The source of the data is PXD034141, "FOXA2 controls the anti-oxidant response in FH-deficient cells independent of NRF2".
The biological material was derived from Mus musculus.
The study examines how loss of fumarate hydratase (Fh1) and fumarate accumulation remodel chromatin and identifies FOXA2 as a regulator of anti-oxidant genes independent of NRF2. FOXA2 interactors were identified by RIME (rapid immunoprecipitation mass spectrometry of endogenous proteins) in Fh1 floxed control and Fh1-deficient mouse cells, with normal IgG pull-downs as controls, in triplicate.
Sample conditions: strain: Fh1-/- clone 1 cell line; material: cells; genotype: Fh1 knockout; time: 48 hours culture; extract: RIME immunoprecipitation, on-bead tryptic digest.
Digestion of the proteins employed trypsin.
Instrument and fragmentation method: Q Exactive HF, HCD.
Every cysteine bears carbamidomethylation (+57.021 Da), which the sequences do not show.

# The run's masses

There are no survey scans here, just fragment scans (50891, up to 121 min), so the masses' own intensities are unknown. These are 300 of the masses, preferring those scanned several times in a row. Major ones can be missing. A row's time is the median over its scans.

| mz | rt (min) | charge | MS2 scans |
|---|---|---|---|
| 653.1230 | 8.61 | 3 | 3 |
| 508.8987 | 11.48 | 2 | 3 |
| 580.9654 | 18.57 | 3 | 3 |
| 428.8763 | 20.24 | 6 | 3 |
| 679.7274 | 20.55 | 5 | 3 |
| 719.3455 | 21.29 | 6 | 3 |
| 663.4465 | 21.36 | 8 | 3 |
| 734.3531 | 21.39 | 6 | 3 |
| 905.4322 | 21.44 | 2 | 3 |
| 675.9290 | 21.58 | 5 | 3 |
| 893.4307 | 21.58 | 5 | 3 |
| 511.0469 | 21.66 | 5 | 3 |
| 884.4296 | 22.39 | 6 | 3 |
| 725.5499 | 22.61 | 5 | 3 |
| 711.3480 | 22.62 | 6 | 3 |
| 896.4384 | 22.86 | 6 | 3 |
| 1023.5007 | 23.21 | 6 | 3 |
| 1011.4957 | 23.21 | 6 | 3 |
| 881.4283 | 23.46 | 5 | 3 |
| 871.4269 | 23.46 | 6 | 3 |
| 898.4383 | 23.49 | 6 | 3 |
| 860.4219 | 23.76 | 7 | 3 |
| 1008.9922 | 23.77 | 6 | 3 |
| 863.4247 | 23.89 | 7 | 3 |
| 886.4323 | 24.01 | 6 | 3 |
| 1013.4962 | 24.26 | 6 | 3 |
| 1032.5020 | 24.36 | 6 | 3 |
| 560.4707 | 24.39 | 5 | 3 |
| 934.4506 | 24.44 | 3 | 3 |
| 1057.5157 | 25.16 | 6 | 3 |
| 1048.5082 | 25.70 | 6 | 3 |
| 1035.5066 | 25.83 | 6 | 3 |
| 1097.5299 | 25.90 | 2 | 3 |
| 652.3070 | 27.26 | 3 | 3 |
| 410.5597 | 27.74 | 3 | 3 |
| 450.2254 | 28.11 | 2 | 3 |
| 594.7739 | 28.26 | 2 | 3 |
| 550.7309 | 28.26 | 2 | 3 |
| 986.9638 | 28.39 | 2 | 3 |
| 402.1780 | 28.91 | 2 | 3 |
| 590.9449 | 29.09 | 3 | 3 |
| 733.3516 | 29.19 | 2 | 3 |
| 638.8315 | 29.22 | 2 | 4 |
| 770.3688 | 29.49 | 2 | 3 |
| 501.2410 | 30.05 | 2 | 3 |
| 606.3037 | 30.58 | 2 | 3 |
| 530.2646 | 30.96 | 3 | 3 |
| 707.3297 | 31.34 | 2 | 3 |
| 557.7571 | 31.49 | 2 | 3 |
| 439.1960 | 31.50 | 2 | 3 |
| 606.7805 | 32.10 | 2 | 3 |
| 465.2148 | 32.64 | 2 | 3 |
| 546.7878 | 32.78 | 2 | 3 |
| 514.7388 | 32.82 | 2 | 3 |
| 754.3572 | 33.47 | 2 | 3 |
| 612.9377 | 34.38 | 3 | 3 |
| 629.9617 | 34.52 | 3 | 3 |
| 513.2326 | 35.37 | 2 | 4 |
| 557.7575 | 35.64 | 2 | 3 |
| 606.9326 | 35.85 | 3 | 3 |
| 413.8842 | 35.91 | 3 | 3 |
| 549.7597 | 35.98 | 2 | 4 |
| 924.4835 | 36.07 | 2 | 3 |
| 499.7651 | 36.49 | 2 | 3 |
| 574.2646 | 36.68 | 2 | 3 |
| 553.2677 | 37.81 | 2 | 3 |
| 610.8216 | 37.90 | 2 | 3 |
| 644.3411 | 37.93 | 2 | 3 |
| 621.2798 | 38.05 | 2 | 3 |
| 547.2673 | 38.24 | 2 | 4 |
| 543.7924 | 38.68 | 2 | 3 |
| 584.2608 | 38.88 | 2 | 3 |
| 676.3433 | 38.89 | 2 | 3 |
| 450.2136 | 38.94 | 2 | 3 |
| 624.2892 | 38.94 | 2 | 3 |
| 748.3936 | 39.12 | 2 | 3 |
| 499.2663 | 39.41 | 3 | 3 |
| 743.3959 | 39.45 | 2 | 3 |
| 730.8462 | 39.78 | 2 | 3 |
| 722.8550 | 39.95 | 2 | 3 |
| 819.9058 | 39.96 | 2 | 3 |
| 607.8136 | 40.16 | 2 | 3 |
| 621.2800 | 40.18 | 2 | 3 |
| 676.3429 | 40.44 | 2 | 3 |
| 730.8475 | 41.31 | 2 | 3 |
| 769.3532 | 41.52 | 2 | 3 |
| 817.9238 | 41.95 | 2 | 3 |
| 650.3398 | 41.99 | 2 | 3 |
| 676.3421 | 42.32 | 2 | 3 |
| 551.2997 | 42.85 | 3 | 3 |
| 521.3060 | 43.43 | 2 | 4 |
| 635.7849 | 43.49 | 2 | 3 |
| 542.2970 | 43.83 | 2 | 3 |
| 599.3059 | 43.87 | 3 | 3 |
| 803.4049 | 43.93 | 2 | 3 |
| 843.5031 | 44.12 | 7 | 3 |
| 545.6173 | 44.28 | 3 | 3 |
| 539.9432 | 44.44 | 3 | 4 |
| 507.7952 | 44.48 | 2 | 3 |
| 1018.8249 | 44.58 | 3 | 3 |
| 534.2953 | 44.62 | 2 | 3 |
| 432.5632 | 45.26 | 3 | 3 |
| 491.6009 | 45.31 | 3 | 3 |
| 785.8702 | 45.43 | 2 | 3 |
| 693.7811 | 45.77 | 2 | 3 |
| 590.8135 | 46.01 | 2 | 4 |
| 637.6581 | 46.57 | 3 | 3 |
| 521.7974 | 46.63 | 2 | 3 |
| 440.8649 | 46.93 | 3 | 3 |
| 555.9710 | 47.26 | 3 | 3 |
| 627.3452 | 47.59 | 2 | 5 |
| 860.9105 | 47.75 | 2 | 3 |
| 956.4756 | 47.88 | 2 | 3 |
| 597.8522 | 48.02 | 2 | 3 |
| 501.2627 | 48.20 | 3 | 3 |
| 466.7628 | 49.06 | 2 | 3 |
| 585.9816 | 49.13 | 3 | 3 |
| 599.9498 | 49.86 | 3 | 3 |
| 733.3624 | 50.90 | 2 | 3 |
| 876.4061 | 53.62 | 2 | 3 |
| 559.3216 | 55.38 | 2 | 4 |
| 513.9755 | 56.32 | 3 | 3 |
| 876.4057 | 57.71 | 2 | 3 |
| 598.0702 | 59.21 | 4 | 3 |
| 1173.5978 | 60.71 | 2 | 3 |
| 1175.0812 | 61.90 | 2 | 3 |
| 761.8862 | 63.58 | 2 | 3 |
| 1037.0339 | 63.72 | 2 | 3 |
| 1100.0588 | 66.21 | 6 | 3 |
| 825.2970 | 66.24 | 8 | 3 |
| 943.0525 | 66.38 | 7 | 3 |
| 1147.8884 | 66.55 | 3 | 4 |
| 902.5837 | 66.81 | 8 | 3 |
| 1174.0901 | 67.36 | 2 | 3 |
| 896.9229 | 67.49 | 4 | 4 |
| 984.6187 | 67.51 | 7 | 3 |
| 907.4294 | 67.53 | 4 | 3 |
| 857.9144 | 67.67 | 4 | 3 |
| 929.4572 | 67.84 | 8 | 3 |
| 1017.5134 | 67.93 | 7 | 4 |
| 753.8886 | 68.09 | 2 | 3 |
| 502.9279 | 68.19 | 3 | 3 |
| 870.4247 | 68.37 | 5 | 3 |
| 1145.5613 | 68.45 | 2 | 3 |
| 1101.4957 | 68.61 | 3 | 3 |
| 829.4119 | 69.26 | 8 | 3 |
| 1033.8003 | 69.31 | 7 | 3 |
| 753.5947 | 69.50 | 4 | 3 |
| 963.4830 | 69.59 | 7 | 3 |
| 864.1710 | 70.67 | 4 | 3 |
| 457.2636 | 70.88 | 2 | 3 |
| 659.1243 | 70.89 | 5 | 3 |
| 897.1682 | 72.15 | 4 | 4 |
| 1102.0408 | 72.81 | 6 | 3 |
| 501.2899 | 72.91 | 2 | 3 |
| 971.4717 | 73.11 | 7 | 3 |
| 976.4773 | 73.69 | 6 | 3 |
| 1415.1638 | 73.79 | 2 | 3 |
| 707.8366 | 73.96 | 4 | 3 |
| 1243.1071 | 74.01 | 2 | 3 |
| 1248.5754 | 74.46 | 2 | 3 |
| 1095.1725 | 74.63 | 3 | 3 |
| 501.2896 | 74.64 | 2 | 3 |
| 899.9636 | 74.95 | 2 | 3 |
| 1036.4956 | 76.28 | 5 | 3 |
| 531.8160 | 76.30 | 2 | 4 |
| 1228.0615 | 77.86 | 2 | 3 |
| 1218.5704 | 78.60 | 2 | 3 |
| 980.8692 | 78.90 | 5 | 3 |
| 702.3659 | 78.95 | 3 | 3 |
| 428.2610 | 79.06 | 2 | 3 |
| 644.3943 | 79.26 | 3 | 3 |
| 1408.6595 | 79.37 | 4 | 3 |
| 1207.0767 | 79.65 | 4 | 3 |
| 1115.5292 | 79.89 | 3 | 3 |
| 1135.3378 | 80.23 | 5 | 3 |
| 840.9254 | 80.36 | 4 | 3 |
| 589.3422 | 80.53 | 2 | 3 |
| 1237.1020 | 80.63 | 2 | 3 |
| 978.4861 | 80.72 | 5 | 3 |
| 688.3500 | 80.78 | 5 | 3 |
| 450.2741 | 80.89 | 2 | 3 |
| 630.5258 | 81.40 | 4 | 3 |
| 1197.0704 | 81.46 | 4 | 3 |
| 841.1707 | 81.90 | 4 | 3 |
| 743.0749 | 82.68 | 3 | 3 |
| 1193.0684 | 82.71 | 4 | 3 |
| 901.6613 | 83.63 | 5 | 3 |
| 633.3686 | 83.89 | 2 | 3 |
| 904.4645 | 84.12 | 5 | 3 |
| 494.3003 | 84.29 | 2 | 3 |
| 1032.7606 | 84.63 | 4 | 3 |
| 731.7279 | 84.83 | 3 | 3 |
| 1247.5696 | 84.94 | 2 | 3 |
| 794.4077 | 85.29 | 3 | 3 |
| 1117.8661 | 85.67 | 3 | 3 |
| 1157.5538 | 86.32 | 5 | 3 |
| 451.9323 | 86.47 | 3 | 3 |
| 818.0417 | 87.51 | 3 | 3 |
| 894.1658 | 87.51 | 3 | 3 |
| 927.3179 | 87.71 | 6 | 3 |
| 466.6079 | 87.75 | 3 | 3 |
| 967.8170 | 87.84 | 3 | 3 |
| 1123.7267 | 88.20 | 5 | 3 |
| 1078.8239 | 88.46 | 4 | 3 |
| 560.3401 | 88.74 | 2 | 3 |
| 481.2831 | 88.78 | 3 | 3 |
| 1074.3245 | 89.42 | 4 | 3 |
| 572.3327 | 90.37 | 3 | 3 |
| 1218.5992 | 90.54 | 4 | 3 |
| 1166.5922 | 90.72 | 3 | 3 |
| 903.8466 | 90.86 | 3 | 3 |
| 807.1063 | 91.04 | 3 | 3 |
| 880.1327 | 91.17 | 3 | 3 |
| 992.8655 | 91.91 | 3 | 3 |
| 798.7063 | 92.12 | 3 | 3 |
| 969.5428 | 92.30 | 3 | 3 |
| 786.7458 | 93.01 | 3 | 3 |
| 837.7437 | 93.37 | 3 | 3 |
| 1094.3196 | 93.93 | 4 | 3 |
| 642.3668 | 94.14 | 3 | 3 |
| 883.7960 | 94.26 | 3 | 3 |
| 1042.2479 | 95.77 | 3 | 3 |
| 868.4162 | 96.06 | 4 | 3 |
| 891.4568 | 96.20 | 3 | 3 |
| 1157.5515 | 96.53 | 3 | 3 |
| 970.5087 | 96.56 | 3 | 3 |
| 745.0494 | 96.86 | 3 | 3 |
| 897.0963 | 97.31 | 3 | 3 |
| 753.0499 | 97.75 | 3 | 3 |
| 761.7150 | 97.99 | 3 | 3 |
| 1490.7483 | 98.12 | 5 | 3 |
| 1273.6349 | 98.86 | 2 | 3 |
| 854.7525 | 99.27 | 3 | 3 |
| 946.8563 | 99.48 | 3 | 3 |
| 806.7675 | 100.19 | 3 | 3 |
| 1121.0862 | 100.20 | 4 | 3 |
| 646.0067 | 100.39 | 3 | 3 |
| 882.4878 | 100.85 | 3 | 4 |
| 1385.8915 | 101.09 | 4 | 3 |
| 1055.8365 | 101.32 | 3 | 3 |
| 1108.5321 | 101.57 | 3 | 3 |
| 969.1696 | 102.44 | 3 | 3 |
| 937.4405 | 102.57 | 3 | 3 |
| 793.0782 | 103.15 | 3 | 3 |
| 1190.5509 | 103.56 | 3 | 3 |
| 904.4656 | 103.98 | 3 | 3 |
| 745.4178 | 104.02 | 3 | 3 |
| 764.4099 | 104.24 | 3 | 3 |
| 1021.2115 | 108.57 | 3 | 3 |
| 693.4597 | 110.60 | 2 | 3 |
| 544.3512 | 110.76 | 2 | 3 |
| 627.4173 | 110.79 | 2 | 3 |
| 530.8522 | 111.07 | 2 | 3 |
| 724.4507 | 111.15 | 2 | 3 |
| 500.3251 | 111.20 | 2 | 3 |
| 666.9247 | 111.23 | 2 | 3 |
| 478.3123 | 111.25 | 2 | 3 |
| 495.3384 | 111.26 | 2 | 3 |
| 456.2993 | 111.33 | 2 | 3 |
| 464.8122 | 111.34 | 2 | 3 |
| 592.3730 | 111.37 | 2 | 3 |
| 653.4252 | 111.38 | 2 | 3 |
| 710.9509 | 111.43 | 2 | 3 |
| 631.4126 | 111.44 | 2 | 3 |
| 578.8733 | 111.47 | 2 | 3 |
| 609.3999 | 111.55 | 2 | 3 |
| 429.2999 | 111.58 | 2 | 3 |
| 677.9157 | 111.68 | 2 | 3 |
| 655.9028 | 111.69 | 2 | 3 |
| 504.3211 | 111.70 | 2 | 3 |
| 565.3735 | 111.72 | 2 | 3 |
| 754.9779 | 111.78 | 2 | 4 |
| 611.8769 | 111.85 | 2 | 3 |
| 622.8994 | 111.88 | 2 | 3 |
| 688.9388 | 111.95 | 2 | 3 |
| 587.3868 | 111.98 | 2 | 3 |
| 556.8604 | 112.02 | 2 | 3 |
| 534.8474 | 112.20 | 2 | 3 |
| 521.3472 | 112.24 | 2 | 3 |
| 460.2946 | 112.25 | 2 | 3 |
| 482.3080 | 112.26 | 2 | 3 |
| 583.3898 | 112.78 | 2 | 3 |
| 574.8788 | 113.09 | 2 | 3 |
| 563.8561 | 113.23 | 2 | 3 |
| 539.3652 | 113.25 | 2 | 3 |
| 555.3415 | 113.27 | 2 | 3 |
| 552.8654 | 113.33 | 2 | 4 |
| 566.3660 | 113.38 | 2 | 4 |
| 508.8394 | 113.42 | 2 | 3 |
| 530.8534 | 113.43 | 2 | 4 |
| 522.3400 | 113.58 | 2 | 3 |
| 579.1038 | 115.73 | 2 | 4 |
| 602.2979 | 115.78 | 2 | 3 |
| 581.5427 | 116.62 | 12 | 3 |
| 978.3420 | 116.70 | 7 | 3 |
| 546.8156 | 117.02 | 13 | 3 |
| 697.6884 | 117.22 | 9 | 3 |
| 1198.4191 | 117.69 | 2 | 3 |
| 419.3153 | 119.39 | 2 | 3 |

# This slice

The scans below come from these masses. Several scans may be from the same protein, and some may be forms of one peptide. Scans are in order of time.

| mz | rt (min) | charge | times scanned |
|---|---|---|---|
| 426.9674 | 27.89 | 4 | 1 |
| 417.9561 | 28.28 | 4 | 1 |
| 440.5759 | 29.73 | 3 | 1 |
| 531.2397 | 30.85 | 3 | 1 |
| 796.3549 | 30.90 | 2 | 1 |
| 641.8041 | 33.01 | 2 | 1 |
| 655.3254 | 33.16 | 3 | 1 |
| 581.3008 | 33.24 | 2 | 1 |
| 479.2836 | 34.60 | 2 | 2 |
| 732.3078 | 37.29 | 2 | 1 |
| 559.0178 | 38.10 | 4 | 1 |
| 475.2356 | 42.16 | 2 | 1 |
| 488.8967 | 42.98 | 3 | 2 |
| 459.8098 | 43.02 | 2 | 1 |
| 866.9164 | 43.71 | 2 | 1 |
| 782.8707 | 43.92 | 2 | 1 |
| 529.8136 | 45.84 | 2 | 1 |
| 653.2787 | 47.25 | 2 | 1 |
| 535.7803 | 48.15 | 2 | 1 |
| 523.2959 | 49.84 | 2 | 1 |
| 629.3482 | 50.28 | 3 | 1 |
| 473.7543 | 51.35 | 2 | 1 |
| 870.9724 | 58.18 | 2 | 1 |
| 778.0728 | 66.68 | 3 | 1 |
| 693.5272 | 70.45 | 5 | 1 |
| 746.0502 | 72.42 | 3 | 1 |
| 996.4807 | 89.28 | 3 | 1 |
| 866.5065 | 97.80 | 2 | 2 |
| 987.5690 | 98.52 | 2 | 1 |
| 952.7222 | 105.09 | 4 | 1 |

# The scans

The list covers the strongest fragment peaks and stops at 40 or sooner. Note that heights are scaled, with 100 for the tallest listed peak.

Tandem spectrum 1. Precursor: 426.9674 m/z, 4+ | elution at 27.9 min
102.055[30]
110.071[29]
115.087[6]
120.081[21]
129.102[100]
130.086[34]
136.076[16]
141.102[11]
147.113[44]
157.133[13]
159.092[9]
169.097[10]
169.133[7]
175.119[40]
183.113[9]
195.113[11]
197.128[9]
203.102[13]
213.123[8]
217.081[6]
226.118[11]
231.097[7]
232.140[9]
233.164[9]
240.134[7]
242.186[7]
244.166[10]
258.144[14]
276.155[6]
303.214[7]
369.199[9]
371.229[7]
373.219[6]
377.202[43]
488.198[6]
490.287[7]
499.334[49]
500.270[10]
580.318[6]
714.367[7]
Labelled peaks: 147.11 is y1 +K; 276.16 is y2 +E; 377.20 is y3 +T; 490.29 is y4 +I; 242.19 is b2 +KI; 371.23 is b3 +E; 500.27 is b4 +E; 714.37 is b6 +VD; 129.10 is y1-18; 130.09 is y1-17; 258.14 is y2-18; 488.20 is internal DKED; 102.06 is immonium E
ID: KIEEVDKEDEITEK - 99%

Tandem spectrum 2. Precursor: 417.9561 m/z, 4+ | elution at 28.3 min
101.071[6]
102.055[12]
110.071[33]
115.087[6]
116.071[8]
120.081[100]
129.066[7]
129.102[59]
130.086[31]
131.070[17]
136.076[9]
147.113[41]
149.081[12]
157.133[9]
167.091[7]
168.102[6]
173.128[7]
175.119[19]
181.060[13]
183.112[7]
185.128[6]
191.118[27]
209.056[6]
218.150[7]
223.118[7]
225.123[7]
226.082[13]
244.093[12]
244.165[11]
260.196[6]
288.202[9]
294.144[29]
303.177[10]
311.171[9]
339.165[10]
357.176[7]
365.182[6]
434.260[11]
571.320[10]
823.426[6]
Labelled peaks: 147.11 is y1 +K; 260.20 is y2 +L; 434.26 is y4 +SS; 571.32 is y5 +H; 244.09 is b2 +EN; 357.18 is b3 +I; 129.10 is y1-18; 130.09 is y1-17; 226.08 is b2-18; 339.17 is b3-18; 102.06 is a1; 157.13 is internal IA-28; 185.13 is internal IA; 110.07 is immonium H; 120.08 is immonium F
ID: ENIAFNTGGGHHSSLK - 90%

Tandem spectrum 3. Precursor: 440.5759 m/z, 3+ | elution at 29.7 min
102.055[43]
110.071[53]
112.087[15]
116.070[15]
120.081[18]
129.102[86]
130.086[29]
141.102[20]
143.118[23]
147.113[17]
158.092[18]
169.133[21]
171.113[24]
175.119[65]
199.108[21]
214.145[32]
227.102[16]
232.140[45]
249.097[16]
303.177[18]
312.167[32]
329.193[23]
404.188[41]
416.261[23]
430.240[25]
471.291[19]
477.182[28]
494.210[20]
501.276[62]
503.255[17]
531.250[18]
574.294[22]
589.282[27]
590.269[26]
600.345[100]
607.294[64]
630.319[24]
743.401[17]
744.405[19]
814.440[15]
Labelled peaks: 175.12 is y1 +R; 232.14 is y2 +G; 329.19 is y3 +P; 430.24 is y4 +T; 501.28 is y5 +A; 600.35 is y6 +V; 494.21 is b5; 607.29 is b6 +I; 158.09 is y1-17; 312.17 is y3-17; 249.10 is b2-17; 477.18 is b5-17; 589.28 is b6-18; 590.27 is b6-17; 143.12 is internal VA-28; 171.11 is internal VA; 199.11 is internal TP; 110.07 is immonium H; 112.09 is immonium R-17
ID: QHGGNIIVATPGR - 99%

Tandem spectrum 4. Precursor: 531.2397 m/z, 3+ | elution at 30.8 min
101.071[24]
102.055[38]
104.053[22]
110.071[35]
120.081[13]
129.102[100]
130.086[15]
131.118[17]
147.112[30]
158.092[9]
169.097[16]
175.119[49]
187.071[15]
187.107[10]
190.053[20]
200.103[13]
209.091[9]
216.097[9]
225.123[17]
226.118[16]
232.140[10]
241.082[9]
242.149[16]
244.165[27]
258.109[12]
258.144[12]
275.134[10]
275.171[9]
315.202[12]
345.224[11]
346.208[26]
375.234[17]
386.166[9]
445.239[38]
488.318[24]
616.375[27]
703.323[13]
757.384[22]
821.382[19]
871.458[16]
Labelled peaks: 147.11 is y1 +K; 445.24 is y4 +PSN; 703.32 is y6 +EE; 158.09 is b2^2+ +KW; 129.10 is y1-18; 130.09 is y1-17; 101.07 is immonium Q; 102.06 is immonium E; 104.05 is immonium M
ID: KWDAQMEEEPSNK - 90%

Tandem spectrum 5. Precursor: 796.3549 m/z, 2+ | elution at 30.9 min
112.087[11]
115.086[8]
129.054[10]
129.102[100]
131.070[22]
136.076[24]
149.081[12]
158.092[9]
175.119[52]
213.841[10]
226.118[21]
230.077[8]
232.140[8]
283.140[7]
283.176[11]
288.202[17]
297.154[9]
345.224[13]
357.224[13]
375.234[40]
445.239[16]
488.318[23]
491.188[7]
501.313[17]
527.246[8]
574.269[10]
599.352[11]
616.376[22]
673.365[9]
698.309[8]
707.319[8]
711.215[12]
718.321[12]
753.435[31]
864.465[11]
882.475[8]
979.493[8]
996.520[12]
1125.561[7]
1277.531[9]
Labelled peaks: 445.24 is y4; 1277.53 is y11; 129.10 is y1-18
ID: KWDAQMEEEPSNK - 60%

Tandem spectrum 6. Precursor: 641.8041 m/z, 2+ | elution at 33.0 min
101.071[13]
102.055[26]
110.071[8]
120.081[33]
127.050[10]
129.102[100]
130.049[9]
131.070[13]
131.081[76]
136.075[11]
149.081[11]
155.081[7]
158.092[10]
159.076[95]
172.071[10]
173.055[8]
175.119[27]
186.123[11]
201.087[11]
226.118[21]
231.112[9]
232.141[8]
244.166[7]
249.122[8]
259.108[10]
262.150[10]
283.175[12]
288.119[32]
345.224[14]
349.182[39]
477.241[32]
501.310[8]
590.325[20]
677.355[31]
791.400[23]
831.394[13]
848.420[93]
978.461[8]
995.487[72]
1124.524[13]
Labelled peaks: 175.12 is y1 +R; 262.15 is y2 +S; 349.18 is y3 +S; 477.24 is y4 +Q; 590.33 is y5 +L; 677.36 is y6 +S; 791.40 is y7 +N; 848.42 is y8 +G; 995.49 is y9 +F; 1124.52 is y10 +E; 159.08 is b2 +SA; 288.12 is b3 +E; 158.09 is y1-17; 831.39 is y8-17; 978.46 is y9-17; 131.08 is a2; 172.07 is internal GN; 201.09 is internal AE; 101.07 is immonium Q; 102.06 is immonium E; 120.08 is immonium F
ID: SAEFGNSLQSSR - 99%

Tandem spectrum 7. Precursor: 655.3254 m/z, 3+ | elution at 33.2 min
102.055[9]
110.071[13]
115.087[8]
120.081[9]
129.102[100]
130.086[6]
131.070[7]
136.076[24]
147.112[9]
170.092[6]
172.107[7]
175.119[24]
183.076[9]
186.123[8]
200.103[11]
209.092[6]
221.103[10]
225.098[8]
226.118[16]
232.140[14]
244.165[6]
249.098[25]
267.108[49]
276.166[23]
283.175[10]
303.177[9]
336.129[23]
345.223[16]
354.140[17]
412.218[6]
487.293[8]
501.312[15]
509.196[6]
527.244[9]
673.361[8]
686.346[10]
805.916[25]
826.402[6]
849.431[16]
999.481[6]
Labelled peaks: 175.12 is y1 +R; 276.17 is y2 +T; 686.35 is y6; 805.92 is y15^2+; 849.43 is y16^2+ +S; 267.11 is b2 +EH; 354.14 is b3 +S; 249.10 is b2-18; 336.13 is b3-18; 102.06 is a1; 225.10 is internal HS; 110.07 is immonium H; 136.08 is immonium Y
ID: EHSPYGPSPLGRPPSETR - 90%

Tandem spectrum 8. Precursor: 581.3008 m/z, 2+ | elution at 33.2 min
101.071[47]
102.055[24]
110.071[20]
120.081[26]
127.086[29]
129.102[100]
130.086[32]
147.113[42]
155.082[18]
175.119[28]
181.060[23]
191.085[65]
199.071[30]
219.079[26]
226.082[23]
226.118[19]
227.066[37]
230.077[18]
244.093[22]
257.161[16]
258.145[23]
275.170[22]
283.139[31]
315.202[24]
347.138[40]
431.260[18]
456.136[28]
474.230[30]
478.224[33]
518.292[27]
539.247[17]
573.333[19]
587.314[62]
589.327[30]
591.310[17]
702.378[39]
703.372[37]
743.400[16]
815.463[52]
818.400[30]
Labelled peaks: 147.11 is y1 +K; 275.17 is y2 +Q; 573.33 is y5 +NAL; 702.38 is y6 +E; 815.46 is y7 +L; 219.08 is b2 +M(ox)A; 347.14 is b3 +Q; 129.10 is y1-18; 130.09 is y1-17; 257.16 is y2-18; 258.15 is y2-17; 155.08 is b2-64; 283.14 is b3-64; 191.09 is a2; 101.07 is immonium Q; 102.06 is immonium E
ID: M(ox)AQLENALQK - 99%

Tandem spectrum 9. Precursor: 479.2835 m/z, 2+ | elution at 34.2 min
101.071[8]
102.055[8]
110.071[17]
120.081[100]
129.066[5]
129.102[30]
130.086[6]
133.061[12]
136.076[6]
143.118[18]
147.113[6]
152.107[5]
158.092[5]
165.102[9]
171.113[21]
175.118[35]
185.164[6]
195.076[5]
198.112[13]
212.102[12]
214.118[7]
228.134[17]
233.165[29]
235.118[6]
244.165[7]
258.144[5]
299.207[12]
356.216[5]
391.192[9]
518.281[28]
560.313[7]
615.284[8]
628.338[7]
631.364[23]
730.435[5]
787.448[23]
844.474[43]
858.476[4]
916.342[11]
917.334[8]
Labelled peaks: 147.11 is y1 +K; 518.28 is y3 +K(glut)E; 631.36 is y4 +I; 730.44 is y5 +V; 787.45 is y6 +G; 844.47 is y7 +G; 171.11 is b2 +LG; 228.13 is b3 +G; 129.10 is y1-18; 130.09 is y1-17; 258.14 is y2-18; 143.12 is a2; 214.12 is internal GGV; 102.06 is immonium E
ID: LGGVIK(glut)EK - 90%

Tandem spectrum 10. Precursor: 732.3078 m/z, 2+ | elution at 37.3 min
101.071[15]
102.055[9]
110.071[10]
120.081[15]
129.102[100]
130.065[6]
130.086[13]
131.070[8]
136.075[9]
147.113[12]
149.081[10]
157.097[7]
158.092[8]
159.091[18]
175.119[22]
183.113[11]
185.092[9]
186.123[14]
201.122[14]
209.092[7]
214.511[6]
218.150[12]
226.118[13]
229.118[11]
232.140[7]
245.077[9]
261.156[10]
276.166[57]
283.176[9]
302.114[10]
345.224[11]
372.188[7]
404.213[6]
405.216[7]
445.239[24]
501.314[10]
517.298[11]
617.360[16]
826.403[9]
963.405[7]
Labelled peaks: 147.11 is y1 +K; 261.16 is y2 +N; 445.24 is y4 +PS; 963.41 is y8; 302.11 is b2 +WD; 129.10 is y1-18; 130.09 is y1-17; 101.07 is immonium Q; 102.06 is immonium E; 159.09 is immonium W
ID: WDAQMEEEPSNK - 90%

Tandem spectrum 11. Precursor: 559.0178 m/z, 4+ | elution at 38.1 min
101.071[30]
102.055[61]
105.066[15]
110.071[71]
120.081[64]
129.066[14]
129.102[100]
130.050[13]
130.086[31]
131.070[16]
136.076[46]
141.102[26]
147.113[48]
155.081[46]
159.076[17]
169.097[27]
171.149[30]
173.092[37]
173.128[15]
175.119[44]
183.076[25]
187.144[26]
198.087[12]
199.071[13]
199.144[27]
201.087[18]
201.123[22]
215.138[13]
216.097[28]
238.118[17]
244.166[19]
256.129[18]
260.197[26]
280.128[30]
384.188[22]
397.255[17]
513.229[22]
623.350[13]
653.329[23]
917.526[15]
Labelled peaks: 147.11 is y1 +K; 260.20 is y2 +L; 397.26 is y3 +H; 623.35 is y5 +PE; 653.33 is y10^2+; 201.09 is b2 +EA; 129.10 is y1-18; 130.09 is y1-17; 183.08 is b2-18; 280.13 is b3-18; 102.06 is a1; 173.09 is a2; 141.10 is internal AP-28; 159.08 is internal AS; 169.10 is internal AP; 198.09 is internal SQ-18; 216.10 is internal SQ; 238.12 is internal PAS-18; 256.13 is internal PAS; 384.19 is internal PASQ; 513.23 is internal PASQE; 101.07 is immonium Q; 110.07 is immonium H; 120.08 is immonium F; 136.08 is immonium Y
ID: EAPASQESQFTDRYPEHLK - 90%

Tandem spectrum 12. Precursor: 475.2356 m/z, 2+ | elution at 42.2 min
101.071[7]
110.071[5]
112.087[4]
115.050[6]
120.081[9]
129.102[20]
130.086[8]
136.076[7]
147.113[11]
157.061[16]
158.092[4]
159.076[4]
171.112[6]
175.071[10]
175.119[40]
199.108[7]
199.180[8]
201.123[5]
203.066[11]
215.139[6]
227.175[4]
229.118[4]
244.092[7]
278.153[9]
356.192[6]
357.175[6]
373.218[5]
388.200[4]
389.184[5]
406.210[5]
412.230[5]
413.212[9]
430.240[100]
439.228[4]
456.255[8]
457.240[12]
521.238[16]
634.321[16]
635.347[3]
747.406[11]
Labelled peaks: 147.11 is y1 +K; 278.15 is y2 +M; 406.21 is y3 +Q; 521.24 is y4 +D; 634.32 is y5 +I; 747.41 is y6 +L; 203.07 is b2 +SD; 129.10 is y1-18; 130.09 is y1-17; 388.20 is y3-18; 389.18 is y3-17; 175.07 is a2; 357.18 is internal IDQ; 101.07 is immonium Q
ID: SDLIDQMK - 99%

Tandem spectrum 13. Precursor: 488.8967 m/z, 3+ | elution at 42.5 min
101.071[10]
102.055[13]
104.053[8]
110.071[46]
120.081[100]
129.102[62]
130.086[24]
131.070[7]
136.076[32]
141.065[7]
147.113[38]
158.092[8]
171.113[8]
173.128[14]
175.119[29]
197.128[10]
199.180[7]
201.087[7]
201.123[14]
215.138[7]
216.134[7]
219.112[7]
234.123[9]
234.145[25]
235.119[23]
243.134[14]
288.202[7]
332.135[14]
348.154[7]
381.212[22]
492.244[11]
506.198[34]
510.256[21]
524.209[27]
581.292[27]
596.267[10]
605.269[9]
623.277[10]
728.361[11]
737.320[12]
Labelled peaks: 147.11 is y1 +K; 234.15 is y2 +S; 381.21 is y3 +F; 510.26 is y4 +E; 581.29 is y5 +A; 728.36 is y6 +F; 235.12 is b2 +HP; 524.21 is b5 +DSS; 623.28 is b6 +V; 737.32 is b7 +N; 129.10 is y1-18; 130.09 is y1-17; 216.13 is y2-18; 492.24 is y4-18; 332.14 is b3-18; 506.20 is b5-18; 605.27 is b6-18; 201.09 is internal AE; 219.11 is internal FA; 348.15 is internal FAE; 102.06 is immonium E; 110.07 is immonium H; 120.08 is immonium F
ID: HPDSSVNFAEFSK - 99%

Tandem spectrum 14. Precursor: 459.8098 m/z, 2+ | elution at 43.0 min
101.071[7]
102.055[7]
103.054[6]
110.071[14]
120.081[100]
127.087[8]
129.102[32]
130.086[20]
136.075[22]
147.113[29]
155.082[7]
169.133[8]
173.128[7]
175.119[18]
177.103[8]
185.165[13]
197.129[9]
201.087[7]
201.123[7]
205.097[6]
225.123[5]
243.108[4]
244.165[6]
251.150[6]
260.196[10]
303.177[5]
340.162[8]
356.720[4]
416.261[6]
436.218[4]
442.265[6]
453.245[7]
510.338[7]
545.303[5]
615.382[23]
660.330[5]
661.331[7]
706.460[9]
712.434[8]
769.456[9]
Labelled peaks: 147.11 is y1 +K; 260.20 is y2 +L; 510.34 is y4 +LH; 706.46 is y6 +PV; 129.10 is y1-18; 130.09 is y1-17; 185.17 is a2; 110.07 is immonium H
ID: VLPVLHLK - 99%

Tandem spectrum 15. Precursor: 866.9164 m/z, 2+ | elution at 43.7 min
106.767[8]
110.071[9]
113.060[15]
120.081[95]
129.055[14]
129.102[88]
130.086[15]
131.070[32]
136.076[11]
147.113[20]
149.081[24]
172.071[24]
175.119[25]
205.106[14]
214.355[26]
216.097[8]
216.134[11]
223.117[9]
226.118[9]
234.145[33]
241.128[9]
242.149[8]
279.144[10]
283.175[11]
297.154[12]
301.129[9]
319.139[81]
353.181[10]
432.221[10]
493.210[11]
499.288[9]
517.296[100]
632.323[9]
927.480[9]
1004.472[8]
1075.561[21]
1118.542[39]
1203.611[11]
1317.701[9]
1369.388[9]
Labelled peaks: nothing assigned
ID: no peptide assigned

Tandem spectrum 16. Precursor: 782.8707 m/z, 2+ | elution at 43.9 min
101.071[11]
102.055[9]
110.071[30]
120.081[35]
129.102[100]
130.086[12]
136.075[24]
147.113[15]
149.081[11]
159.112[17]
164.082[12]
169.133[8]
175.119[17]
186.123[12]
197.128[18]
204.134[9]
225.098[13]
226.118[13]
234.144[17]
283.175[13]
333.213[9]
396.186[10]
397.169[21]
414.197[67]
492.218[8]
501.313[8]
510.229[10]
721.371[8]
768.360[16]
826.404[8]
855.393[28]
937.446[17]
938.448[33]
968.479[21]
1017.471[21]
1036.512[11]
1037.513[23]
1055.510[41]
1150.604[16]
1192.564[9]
Labelled peaks: 175.12 is y1 +R; 768.36 is y7; 855.39 is y8 +S; 968.48 is y9 +L; 1055.51 is y10 +S; 1192.56 is y11 +H; 510.23 is b5; 492.22 is b5-18; 101.07 is immonium Q; 110.07 is immonium H; 120.08 is immonium F
ID: N(deam)GLSHSLSGFSQSSR - 85%

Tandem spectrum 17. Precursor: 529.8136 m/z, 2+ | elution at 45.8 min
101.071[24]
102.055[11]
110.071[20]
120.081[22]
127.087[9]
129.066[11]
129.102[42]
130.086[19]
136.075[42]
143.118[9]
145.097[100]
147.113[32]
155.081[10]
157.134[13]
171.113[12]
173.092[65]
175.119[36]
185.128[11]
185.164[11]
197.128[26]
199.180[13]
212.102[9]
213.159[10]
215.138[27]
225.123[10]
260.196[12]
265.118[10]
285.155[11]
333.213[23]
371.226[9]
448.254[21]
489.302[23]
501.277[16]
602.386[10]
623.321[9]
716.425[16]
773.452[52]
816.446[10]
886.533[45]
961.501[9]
Labelled peaks: 147.11 is y1 +K; 333.21 is y3 +SV; 489.30 is y5 +GV; 602.39 is y6 +L; 716.43 is y7 +N; 773.45 is y8 +G; 886.53 is y9 +L; 173.09 is b2 +TA; 129.10 is y1-18; 130.09 is y1-17; 155.08 is b2-18; 145.10 is a2; 143.12 is internal LG-28; 157.13 is internal AL-28; 171.11 is internal LG; 185.13 is internal AL; 285.16 is internal LGN
ID: TALGNLGVSVK - 99%

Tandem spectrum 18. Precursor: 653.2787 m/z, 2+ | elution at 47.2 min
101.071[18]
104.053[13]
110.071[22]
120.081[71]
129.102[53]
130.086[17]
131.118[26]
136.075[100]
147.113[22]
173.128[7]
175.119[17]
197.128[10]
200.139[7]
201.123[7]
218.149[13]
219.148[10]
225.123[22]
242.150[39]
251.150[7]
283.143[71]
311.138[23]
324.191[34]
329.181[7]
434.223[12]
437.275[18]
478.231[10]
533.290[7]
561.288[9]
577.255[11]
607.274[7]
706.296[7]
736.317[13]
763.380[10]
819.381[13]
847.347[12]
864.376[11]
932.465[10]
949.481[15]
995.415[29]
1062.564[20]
Labelled peaks: 147.11 is y1 +K; 218.15 is y2 +A; 478.23 is y4 +ME; 607.27 is y5 +E; 736.32 is y6 +E; 864.38 is y7 +Q; 995.42 is y8 +M; 311.14 is b2 +YF; 129.10 is y1-18; 130.09 is y1-17; 200.14 is y2-18; 201.12 is y2-17; 329.18 is y3-18; 847.35 is y7-17; 283.14 is a2; 101.07 is immonium Q; 104.05 is immonium M; 120.08 is immonium F; 136.08 is immonium Y
ID: YFMQEEMEAK - 99%
Likely interfering peptide: LQLSVTEVGTEK (2+, m/z 652.36): 242.15 is b2; 434.22 is y4; 533.29 is y5; 763.38 is y7; 949.48 is y9; 1062.56 is y10

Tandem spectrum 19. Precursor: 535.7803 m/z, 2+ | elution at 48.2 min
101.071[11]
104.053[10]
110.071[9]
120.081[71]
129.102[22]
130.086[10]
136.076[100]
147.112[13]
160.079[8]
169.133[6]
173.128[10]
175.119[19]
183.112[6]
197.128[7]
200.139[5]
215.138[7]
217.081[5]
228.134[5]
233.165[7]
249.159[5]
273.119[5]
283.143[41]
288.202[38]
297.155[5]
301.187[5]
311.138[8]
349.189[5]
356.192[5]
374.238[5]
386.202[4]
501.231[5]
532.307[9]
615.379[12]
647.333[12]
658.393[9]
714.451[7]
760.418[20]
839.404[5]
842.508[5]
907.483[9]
Labelled peaks: 147.11 is y1 +K; 374.24 is y3 +NL; 532.31 is y5 +SA; 647.33 is y6 +D; 760.42 is y7 +I; 907.48 is y8 +F; 311.14 is b2 +YF; 129.10 is y1-18; 130.09 is y1-17; 283.14 is a2; 200.14 is internal NL-28; 228.13 is internal NL; 273.12 is internal SAN; 386.20 is internal SANL; 120.08 is immonium F; 136.08 is immonium Y
ID: YFIDSANLK - 99%

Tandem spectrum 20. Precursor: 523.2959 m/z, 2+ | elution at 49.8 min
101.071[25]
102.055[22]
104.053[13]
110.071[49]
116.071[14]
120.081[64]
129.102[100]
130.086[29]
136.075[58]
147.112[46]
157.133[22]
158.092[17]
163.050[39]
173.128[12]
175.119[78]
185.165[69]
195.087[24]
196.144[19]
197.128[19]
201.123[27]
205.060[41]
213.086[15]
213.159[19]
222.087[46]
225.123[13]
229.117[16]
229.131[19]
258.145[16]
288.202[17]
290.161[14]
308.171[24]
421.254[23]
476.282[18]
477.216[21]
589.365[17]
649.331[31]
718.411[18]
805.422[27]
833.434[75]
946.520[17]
Labelled peaks: 175.12 is y1 +R; 476.28 is y4 +TLS; 589.37 is y5 +L; 718.41 is y6 +E; 833.43 is y7 +D; 946.52 is y8 +L; 213.16 is b2 +VL; 158.09 is y1-17; 185.17 is a2; 102.06 is immonium E
ID: VLDELTLSR - 99%

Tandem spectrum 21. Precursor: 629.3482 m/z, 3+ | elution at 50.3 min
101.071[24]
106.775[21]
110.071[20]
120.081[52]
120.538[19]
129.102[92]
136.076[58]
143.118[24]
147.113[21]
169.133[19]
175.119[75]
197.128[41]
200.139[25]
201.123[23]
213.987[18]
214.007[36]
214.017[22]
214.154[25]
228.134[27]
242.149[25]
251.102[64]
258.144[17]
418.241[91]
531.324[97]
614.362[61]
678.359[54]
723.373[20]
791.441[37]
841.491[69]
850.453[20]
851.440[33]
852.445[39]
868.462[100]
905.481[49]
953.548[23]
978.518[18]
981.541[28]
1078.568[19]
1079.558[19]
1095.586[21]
Labelled peaks: 175.12 is y1 +R; 418.24 is y4 +GSV; 531.32 is y5 +I; 678.36 is y6 +M(ox); 791.44 is y7 +L; 905.48 is y8 +N; 242.15 is b2 +QI; 868.46 is b9; 981.54 is b10 +I; 1095.59 is b11 +N; 614.36 is y6-64; 841.49 is y8-64; 723.37 is b7-17; 850.45 is b9-18; 851.44 is b9-17; 1078.57 is b11-17; 101.07 is a1; 214.15 is a2; 953.55 is a10; 200.14 is internal IN-28; 201.12 is internal IS; 228.13 is internal IN; 258.14 is internal IGS
ID: QISRPSAAGINLM(ox)IGSVR - 90%

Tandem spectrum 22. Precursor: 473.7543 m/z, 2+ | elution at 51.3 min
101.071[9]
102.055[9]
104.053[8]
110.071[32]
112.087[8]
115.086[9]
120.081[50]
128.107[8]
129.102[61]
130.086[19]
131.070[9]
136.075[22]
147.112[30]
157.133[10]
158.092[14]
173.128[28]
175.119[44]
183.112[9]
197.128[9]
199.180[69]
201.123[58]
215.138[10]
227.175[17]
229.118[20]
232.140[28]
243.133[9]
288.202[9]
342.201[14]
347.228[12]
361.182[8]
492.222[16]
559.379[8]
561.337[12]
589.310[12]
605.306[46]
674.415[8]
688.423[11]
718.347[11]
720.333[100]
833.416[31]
Labelled peaks: 175.12 is y1 +R; 232.14 is y2 +G; 361.18 is y3 +E; 492.22 is y4 +M; 605.31 is y5 +L; 720.33 is y6 +D; 833.42 is y7 +L; 227.18 is b2 +IL; 342.20 is b3 +D; 158.09 is y1-17; 199.18 is a2; 201.12 is internal LD-28; 229.12 is internal LD; 102.06 is immonium E; 104.05 is immonium M; 112.09 is immonium R-17
ID: ILDLMEGR - 99%

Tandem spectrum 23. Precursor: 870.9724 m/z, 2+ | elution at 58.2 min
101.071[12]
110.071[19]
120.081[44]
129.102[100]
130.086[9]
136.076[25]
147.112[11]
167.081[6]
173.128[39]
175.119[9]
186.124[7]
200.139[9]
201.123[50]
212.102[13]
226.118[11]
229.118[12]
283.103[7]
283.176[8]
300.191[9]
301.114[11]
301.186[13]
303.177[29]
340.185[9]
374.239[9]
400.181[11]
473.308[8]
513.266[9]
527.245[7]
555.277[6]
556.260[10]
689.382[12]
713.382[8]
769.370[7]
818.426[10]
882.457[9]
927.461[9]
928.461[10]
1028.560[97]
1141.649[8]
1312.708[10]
Labelled peaks: 147.11 is y1 +K; 374.24 is y3 +NL; 473.31 is y4 +V; 689.38 is y6 +SE; 818.43 is y7 +E; 1028.56 is y9 +PI; 1141.65 is y10 +I; 1312.71 is y12 +GN; 201.12 is b2 +TV; 300.19 is b3 +V; 713.38 is b7; 129.10 is y1-18; 130.09 is y1-17; 173.13 is a2; 283.10 is internal EGN-18; 301.11 is internal EGN; 340.19 is internal PIE; 400.18 is internal VEGN; 556.26 is internal PIESE
ID: TVVEGNIPIESEVNLK - 99%

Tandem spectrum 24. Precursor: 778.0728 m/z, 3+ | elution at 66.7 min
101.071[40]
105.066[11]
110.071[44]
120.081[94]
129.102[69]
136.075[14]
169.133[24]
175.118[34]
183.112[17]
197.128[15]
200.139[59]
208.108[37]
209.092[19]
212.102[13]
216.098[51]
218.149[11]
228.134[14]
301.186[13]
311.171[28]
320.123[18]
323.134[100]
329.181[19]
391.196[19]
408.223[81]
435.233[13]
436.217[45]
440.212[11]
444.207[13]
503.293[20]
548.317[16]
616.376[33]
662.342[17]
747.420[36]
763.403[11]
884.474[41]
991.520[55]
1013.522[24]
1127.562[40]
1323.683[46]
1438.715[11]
Labelled peaks: 175.12 is y1 +R; 503.29 is y4 +NTI; 616.38 is y5 +L; 747.42 is y6 +M; 884.47 is y7 +H; 1013.52 is y8 +E; 1127.56 is y9 +N; 1323.68 is y11 +PV; 662.34 is y11^2+; 1438.72 is y12 +D; 208.11 is b2-18; 209.09 is b2-17; 323.13 is b3-17; 435.23 is b4-18; 436.22 is b4-17; 548.32 is b5-18; 763.40 is b7-18; 991.52 is b9-18; 101.07 is a1; 169.13 is internal PV-28; 197.13 is internal PV; 200.14 is internal NI-28; 212.10 is internal PN; 216.10 is internal SQ; 228.13 is internal NI; 311.17 is internal PVN; 329.18 is internal ISQ; 440.21 is internal PVNE; 444.21 is internal SQLD; 110.07 is immonium H
ID: QPNIISQLDPVNEHMLNTIR - 90%

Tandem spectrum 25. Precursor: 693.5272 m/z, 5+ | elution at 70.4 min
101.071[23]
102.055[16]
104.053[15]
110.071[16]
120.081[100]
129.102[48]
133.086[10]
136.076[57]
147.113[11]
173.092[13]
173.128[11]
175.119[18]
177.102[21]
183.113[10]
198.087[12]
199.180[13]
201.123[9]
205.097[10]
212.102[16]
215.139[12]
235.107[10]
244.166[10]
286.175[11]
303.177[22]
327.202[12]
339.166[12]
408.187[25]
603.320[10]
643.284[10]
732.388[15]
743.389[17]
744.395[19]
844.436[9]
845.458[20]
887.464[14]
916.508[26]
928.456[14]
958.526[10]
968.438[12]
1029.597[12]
Labelled peaks: 175.12 is y1 +R; 603.32 is y5; 968.44 is y8 +SYD; 643.28 is y11^2+ +STE; 101.07 is immonium Q; 102.06 is immonium E; 104.05 is immonium M; 120.08 is immonium F; 136.08 is immonium Y
ID: KRPNLFASDMQSLLENAEMSTESYDQGKDR with an M+3 precursor - 30%; or KRPN(deam)LFASDMQSLLENAEMSTESYDQGKDR with an M+2 precursor - 10%; or KRPNLFASDMQSLLEN(deam)AEMSTESYDQGKDR with an M+2 precursor - 10%
Deamidation and a 13C precursor both add about 1 Da.

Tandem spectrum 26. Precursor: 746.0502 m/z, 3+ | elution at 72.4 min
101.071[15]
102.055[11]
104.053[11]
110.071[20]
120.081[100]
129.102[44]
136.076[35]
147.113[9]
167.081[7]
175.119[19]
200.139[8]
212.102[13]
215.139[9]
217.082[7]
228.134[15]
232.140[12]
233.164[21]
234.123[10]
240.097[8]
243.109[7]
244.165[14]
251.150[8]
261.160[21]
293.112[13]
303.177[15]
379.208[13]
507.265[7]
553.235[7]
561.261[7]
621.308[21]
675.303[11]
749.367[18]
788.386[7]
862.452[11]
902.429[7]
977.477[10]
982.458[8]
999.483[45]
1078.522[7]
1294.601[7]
Labelled peaks: 175.12 is y1 +R; 232.14 is y2 +G; 379.21 is y3 +F; 507.27 is y4 +Q; 621.31 is y5 +N; 749.37 is y6 +Q; 862.45 is y7 +L; 977.48 is y8 +D; 1078.52 is y9 +T; 1294.60 is y11 +SE; 261.16 is b2 +LF; 233.16 is a2; 217.08 is internal SE; 228.13 is internal GGL; 243.11 is internal QN; 101.07 is immonium Q; 102.06 is immonium E; 120.08 is immonium F
ID: LFVGGLGQGISETDLQNQFGR - 99%

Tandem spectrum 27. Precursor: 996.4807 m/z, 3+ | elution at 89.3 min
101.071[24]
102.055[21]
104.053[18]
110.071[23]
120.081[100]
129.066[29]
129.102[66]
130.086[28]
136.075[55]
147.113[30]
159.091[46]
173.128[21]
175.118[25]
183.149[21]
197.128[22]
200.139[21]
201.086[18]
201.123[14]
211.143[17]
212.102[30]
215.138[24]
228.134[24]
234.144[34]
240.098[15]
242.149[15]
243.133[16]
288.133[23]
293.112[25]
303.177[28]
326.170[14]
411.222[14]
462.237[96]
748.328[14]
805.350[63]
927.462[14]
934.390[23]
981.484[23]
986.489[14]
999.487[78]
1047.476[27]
Labelled peaks: 147.11 is y1 +K; 234.14 is y2 +S; 462.24 is y4 +PM; 748.33 is y7 +GND; 805.35 is y8 +G; 934.39 is y9 +E; 1047.48 is y10 +L; 211.14 is b2 +IP; 129.10 is y1-18; 130.09 is y1-17; 981.48 is b9-18; 183.15 is a2; 197.13 is internal LT-18; 200.14 is internal NL-28; 201.09 is internal AE; 215.14 is internal LT; 228.13 is internal NL; 243.13 is internal EL; 288.13 is internal TW; 411.22 is internal PIAE; 102.06 is immonium E; 104.05 is immonium M; 159.09 is immonium W
ID: IPENLTETTPIAELTWELEGGNDPMSK with an M+2 precursor - 85%

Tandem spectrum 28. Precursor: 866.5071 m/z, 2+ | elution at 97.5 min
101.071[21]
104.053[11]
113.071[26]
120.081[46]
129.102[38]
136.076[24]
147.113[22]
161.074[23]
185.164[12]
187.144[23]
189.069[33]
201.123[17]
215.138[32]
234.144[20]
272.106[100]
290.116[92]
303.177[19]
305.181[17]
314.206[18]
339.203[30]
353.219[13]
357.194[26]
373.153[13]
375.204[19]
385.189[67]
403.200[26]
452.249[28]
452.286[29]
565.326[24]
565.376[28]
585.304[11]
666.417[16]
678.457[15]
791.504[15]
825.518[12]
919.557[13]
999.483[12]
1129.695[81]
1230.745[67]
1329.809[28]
Labelled peaks: 147.11 is y1 +K; 234.14 is y2 +S; 305.18 is y3 +A; 452.25 is y4 +F; 791.50 is y7 +LLL; 919.56 is y8 +Q; 1129.70 is y10 +PL; 1230.75 is y11 +T; 1329.81 is y12 +V; 189.07 is b2 +GM; 290.12 is b3 +T; 403.20 is b4 +L; 129.10 is y1-18; 272.11 is b3-18; 385.19 is b4-18; 585.30 is b6-18; 161.07 is a2; 375.20 is a4; 187.14 is internal TL-28; 201.12 is internal VT; 215.14 is internal TL; 314.21 is internal TLV; 339.20 is internal PLQ; 452.29 is internal PLQL; 678.46 is internal PLQLLL; 101.07 is immonium Q; 104.05 is immonium M; 120.08 is immonium F
ID: GMTLVTPLQLLLFASK - 99%

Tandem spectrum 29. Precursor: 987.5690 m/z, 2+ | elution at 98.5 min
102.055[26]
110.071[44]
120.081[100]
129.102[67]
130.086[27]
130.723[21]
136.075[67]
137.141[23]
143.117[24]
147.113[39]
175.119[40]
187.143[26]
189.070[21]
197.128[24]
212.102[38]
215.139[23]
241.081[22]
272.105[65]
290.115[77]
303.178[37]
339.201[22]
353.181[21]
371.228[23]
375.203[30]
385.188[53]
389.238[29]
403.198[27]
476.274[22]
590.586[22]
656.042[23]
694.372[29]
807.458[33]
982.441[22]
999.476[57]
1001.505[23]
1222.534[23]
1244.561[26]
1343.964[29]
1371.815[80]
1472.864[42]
Compared with scan 28, the neutral mass is about 242.12 Da heavier. Shared peaks include that scan's b2, b3, b4 and y1. Shifted by that mass: scan 28's y2 to 476.27 (y3 here), y4 to 694.37 (y5 here), y10 to 1371.82 (y11 here), y11 to 1472.86 (y12 here).
Labelled peaks: 147.11 is y1 +K; 389.24 is y2 +K(glut); 476.27 is y3 +S; 694.37 is y5 +FA; 807.46 is y6 +L; 1371.82 is y11; 1472.86 is y12 +T; 189.07 is b2 +GM; 290.12 is b3 +T; 403.20 is b4 +L; 129.10 is y1-18; 130.09 is y1-17; 371.23 is y2-18; 272.11 is b3-18; 385.19 is b4-18; 375.20 is a4; 187.14 is internal TL-28; 197.13 is internal TL-18; 215.14 is internal TL; 339.20 is internal PLQ; 120.08 is immonium F
ID: GMTLVTPLQLLLFASK(glut)K - 90%

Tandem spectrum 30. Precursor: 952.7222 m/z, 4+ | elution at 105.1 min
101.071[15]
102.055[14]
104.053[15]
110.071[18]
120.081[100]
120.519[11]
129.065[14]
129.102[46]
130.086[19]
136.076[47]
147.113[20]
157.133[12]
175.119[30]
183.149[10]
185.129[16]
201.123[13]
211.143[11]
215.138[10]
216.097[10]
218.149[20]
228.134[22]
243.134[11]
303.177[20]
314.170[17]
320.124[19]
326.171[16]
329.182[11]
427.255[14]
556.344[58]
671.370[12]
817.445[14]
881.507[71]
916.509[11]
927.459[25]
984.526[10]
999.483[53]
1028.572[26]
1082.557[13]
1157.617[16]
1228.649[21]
Labelled peaks: 147.11 is y1 +K; 218.15 is y2 +A; 556.34 is y5 +PQL; 671.37 is y6 +D; 881.51 is y8 +PL; 1028.57 is y9 +F; 1157.62 is y10 +E; 1228.65 is y11 +A; 185.13 is b2 +AL; 314.17 is b3 +E; 427.26 is b4 +L; 817.45 is b7 +LNY; 129.10 is y1-18; 130.09 is y1-17; 201.12 is y2-17; 157.13 is a2; 183.15 is internal PL-28; 211.14 is internal PL; 215.14 is internal LT; 228.13 is internal LN; 243.13 is internal LE; 326.17 is internal PLD; 101.07 is immonium Q; 102.06 is immonium E; 104.05 is immonium M; 120.08 is immonium F; 136.08 is immonium Y
ID: ALELLNYLAALNDDGDLTELGSMM(ox)AEFPLDPQLAK - 50%; or ALELLNYLAALNDDGDLTELGSM(ox)MAEFPLDPQLAK - 40%
Same sequence; the site is what is uncertain.

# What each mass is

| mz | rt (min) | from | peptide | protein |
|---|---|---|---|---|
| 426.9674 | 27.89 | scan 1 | KIEEVDKEDEITEK | Nop58 |
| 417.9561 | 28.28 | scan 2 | ENIAFNTGGGHHSSLK | Nol8 |
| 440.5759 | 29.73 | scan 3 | QHGGNIIVATPGR | Ddx55 |
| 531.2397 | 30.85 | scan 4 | KWDAQMEEEPSNK | Gnl2 |
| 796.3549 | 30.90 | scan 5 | KWDAQMEEEPSNK (uncertain) | Gnl2, if the peptide is right |
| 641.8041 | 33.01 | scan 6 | SAEFGNSLQSSR | Krt80 (or a close relative), a contaminant |
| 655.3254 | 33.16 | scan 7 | EHSPYGPSPLGRPPSETR | Mia2 |
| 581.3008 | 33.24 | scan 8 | M(ox)AQLENALQK | Krt80 (or a close relative), a contaminant |
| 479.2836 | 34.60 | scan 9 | LGGVIK(glut)EK | Nop58 |
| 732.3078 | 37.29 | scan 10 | WDAQMEEEPSNK | Gnl2 |
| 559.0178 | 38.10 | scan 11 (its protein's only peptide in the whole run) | EAPASQESQFTDRYPEHLK | Ccdc59 (rests on one peptide) |
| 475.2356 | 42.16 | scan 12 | SDLIDQMK | Hells |
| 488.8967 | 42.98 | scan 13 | HPDSSVNFAEFSK | Hmgb2 |
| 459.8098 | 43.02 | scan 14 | VLPVLHLK | Nol8 |
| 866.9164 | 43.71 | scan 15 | not assigned | - |
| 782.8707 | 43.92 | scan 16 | N(deam)GLSHSLSGFSQSSR | Nkap |
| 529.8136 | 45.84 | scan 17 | TALGNLGVSVK | Polr1g |
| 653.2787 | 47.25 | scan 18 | YFMQEEMEAK | Polr1g |
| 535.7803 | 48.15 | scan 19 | YFIDSANLK | Znf593 |
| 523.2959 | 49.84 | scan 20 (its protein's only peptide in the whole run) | VLDELTLSR | Krt16 (or a close relative), a contaminant (rests on one peptide) |
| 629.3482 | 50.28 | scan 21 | QISRPSAAGINLM(ox)IGSVR | Dhx9 |
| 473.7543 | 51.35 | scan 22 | ILDLMEGR | Poc1a |
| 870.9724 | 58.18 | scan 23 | TVVEGNIPIESEVNLK | Hells |
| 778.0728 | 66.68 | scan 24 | QPNIISQLDPVNEHMLNTIR | Dhx9 |
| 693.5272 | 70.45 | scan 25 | KRPNLFASDMQSLLENAEMSTESYDQGKDR with an M+3 precursor (only a guess) | Gnl2, if the peptide is right |
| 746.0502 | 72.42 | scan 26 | LFVGGLGQGISETDLQNQFGR | Nol8 |
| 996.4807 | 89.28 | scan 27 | IPENLTETTPIAELTWELEGGNDPMSK with an M+2 precursor | Nol8 |
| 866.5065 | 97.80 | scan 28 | GMTLVTPLQLLLFASK | Dhx9 |
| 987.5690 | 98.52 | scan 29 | GMTLVTPLQLLLFASK(glut)K | Dhx9 |
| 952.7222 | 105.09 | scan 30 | ALELLNYLAALNDDGDLTELGSMM(ox)AEFPLDPQLAK (site uncertain) | Dhx15 |

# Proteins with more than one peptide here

- Scans 1 and 9: 2 peptides of Nucleolar protein 58 (Nop58, Q6DFW4). These scans cover residues 94-101 and 444-457 of its 536 residues.
- Scans 2, 14, 26 and 27: 4 peptides of Nucleolar protein 8 (Nol8, Q3UHX0). These scans cover residues 10-30, 149-156, 178-204 and 568-583 of its 1147 residues.
- Scans 4 and 10: 2 peptides of Nucleolar GTP-binding protein 2 (Gnl2, Q99LH1). These scans cover residues 657-669 of its 728 residues. Scans 5 and 25 may belong here too.
- Scans 6 and 8: 2 peptides of Keratin, type II cytoskeletal 80 (Krt80, Q0VBK2), a common contaminant. These scans cover residues 285-296 and 345-354 of its 452 residues.
- Scans 12 and 23: 2 peptides of Lymphocyte-specific helicase (Hells, Q60848). These scans cover residues 527-542 and 787-794 of its 821 residues.
- Scans 17 and 18: 2 peptides of DNA-directed RNA polymerase I subunit RPA34 (Polr1g, Q76KJ5). These scans cover residues 203-213 and 218-227 of its 399 residues.
- Scans 21, 24, 28 and 29: 4 peptides of ATP-dependent RNA helicase A (Dhx9, O70133). These scans cover residues 1060-1076 and 1118-1155 of its 1380 residues.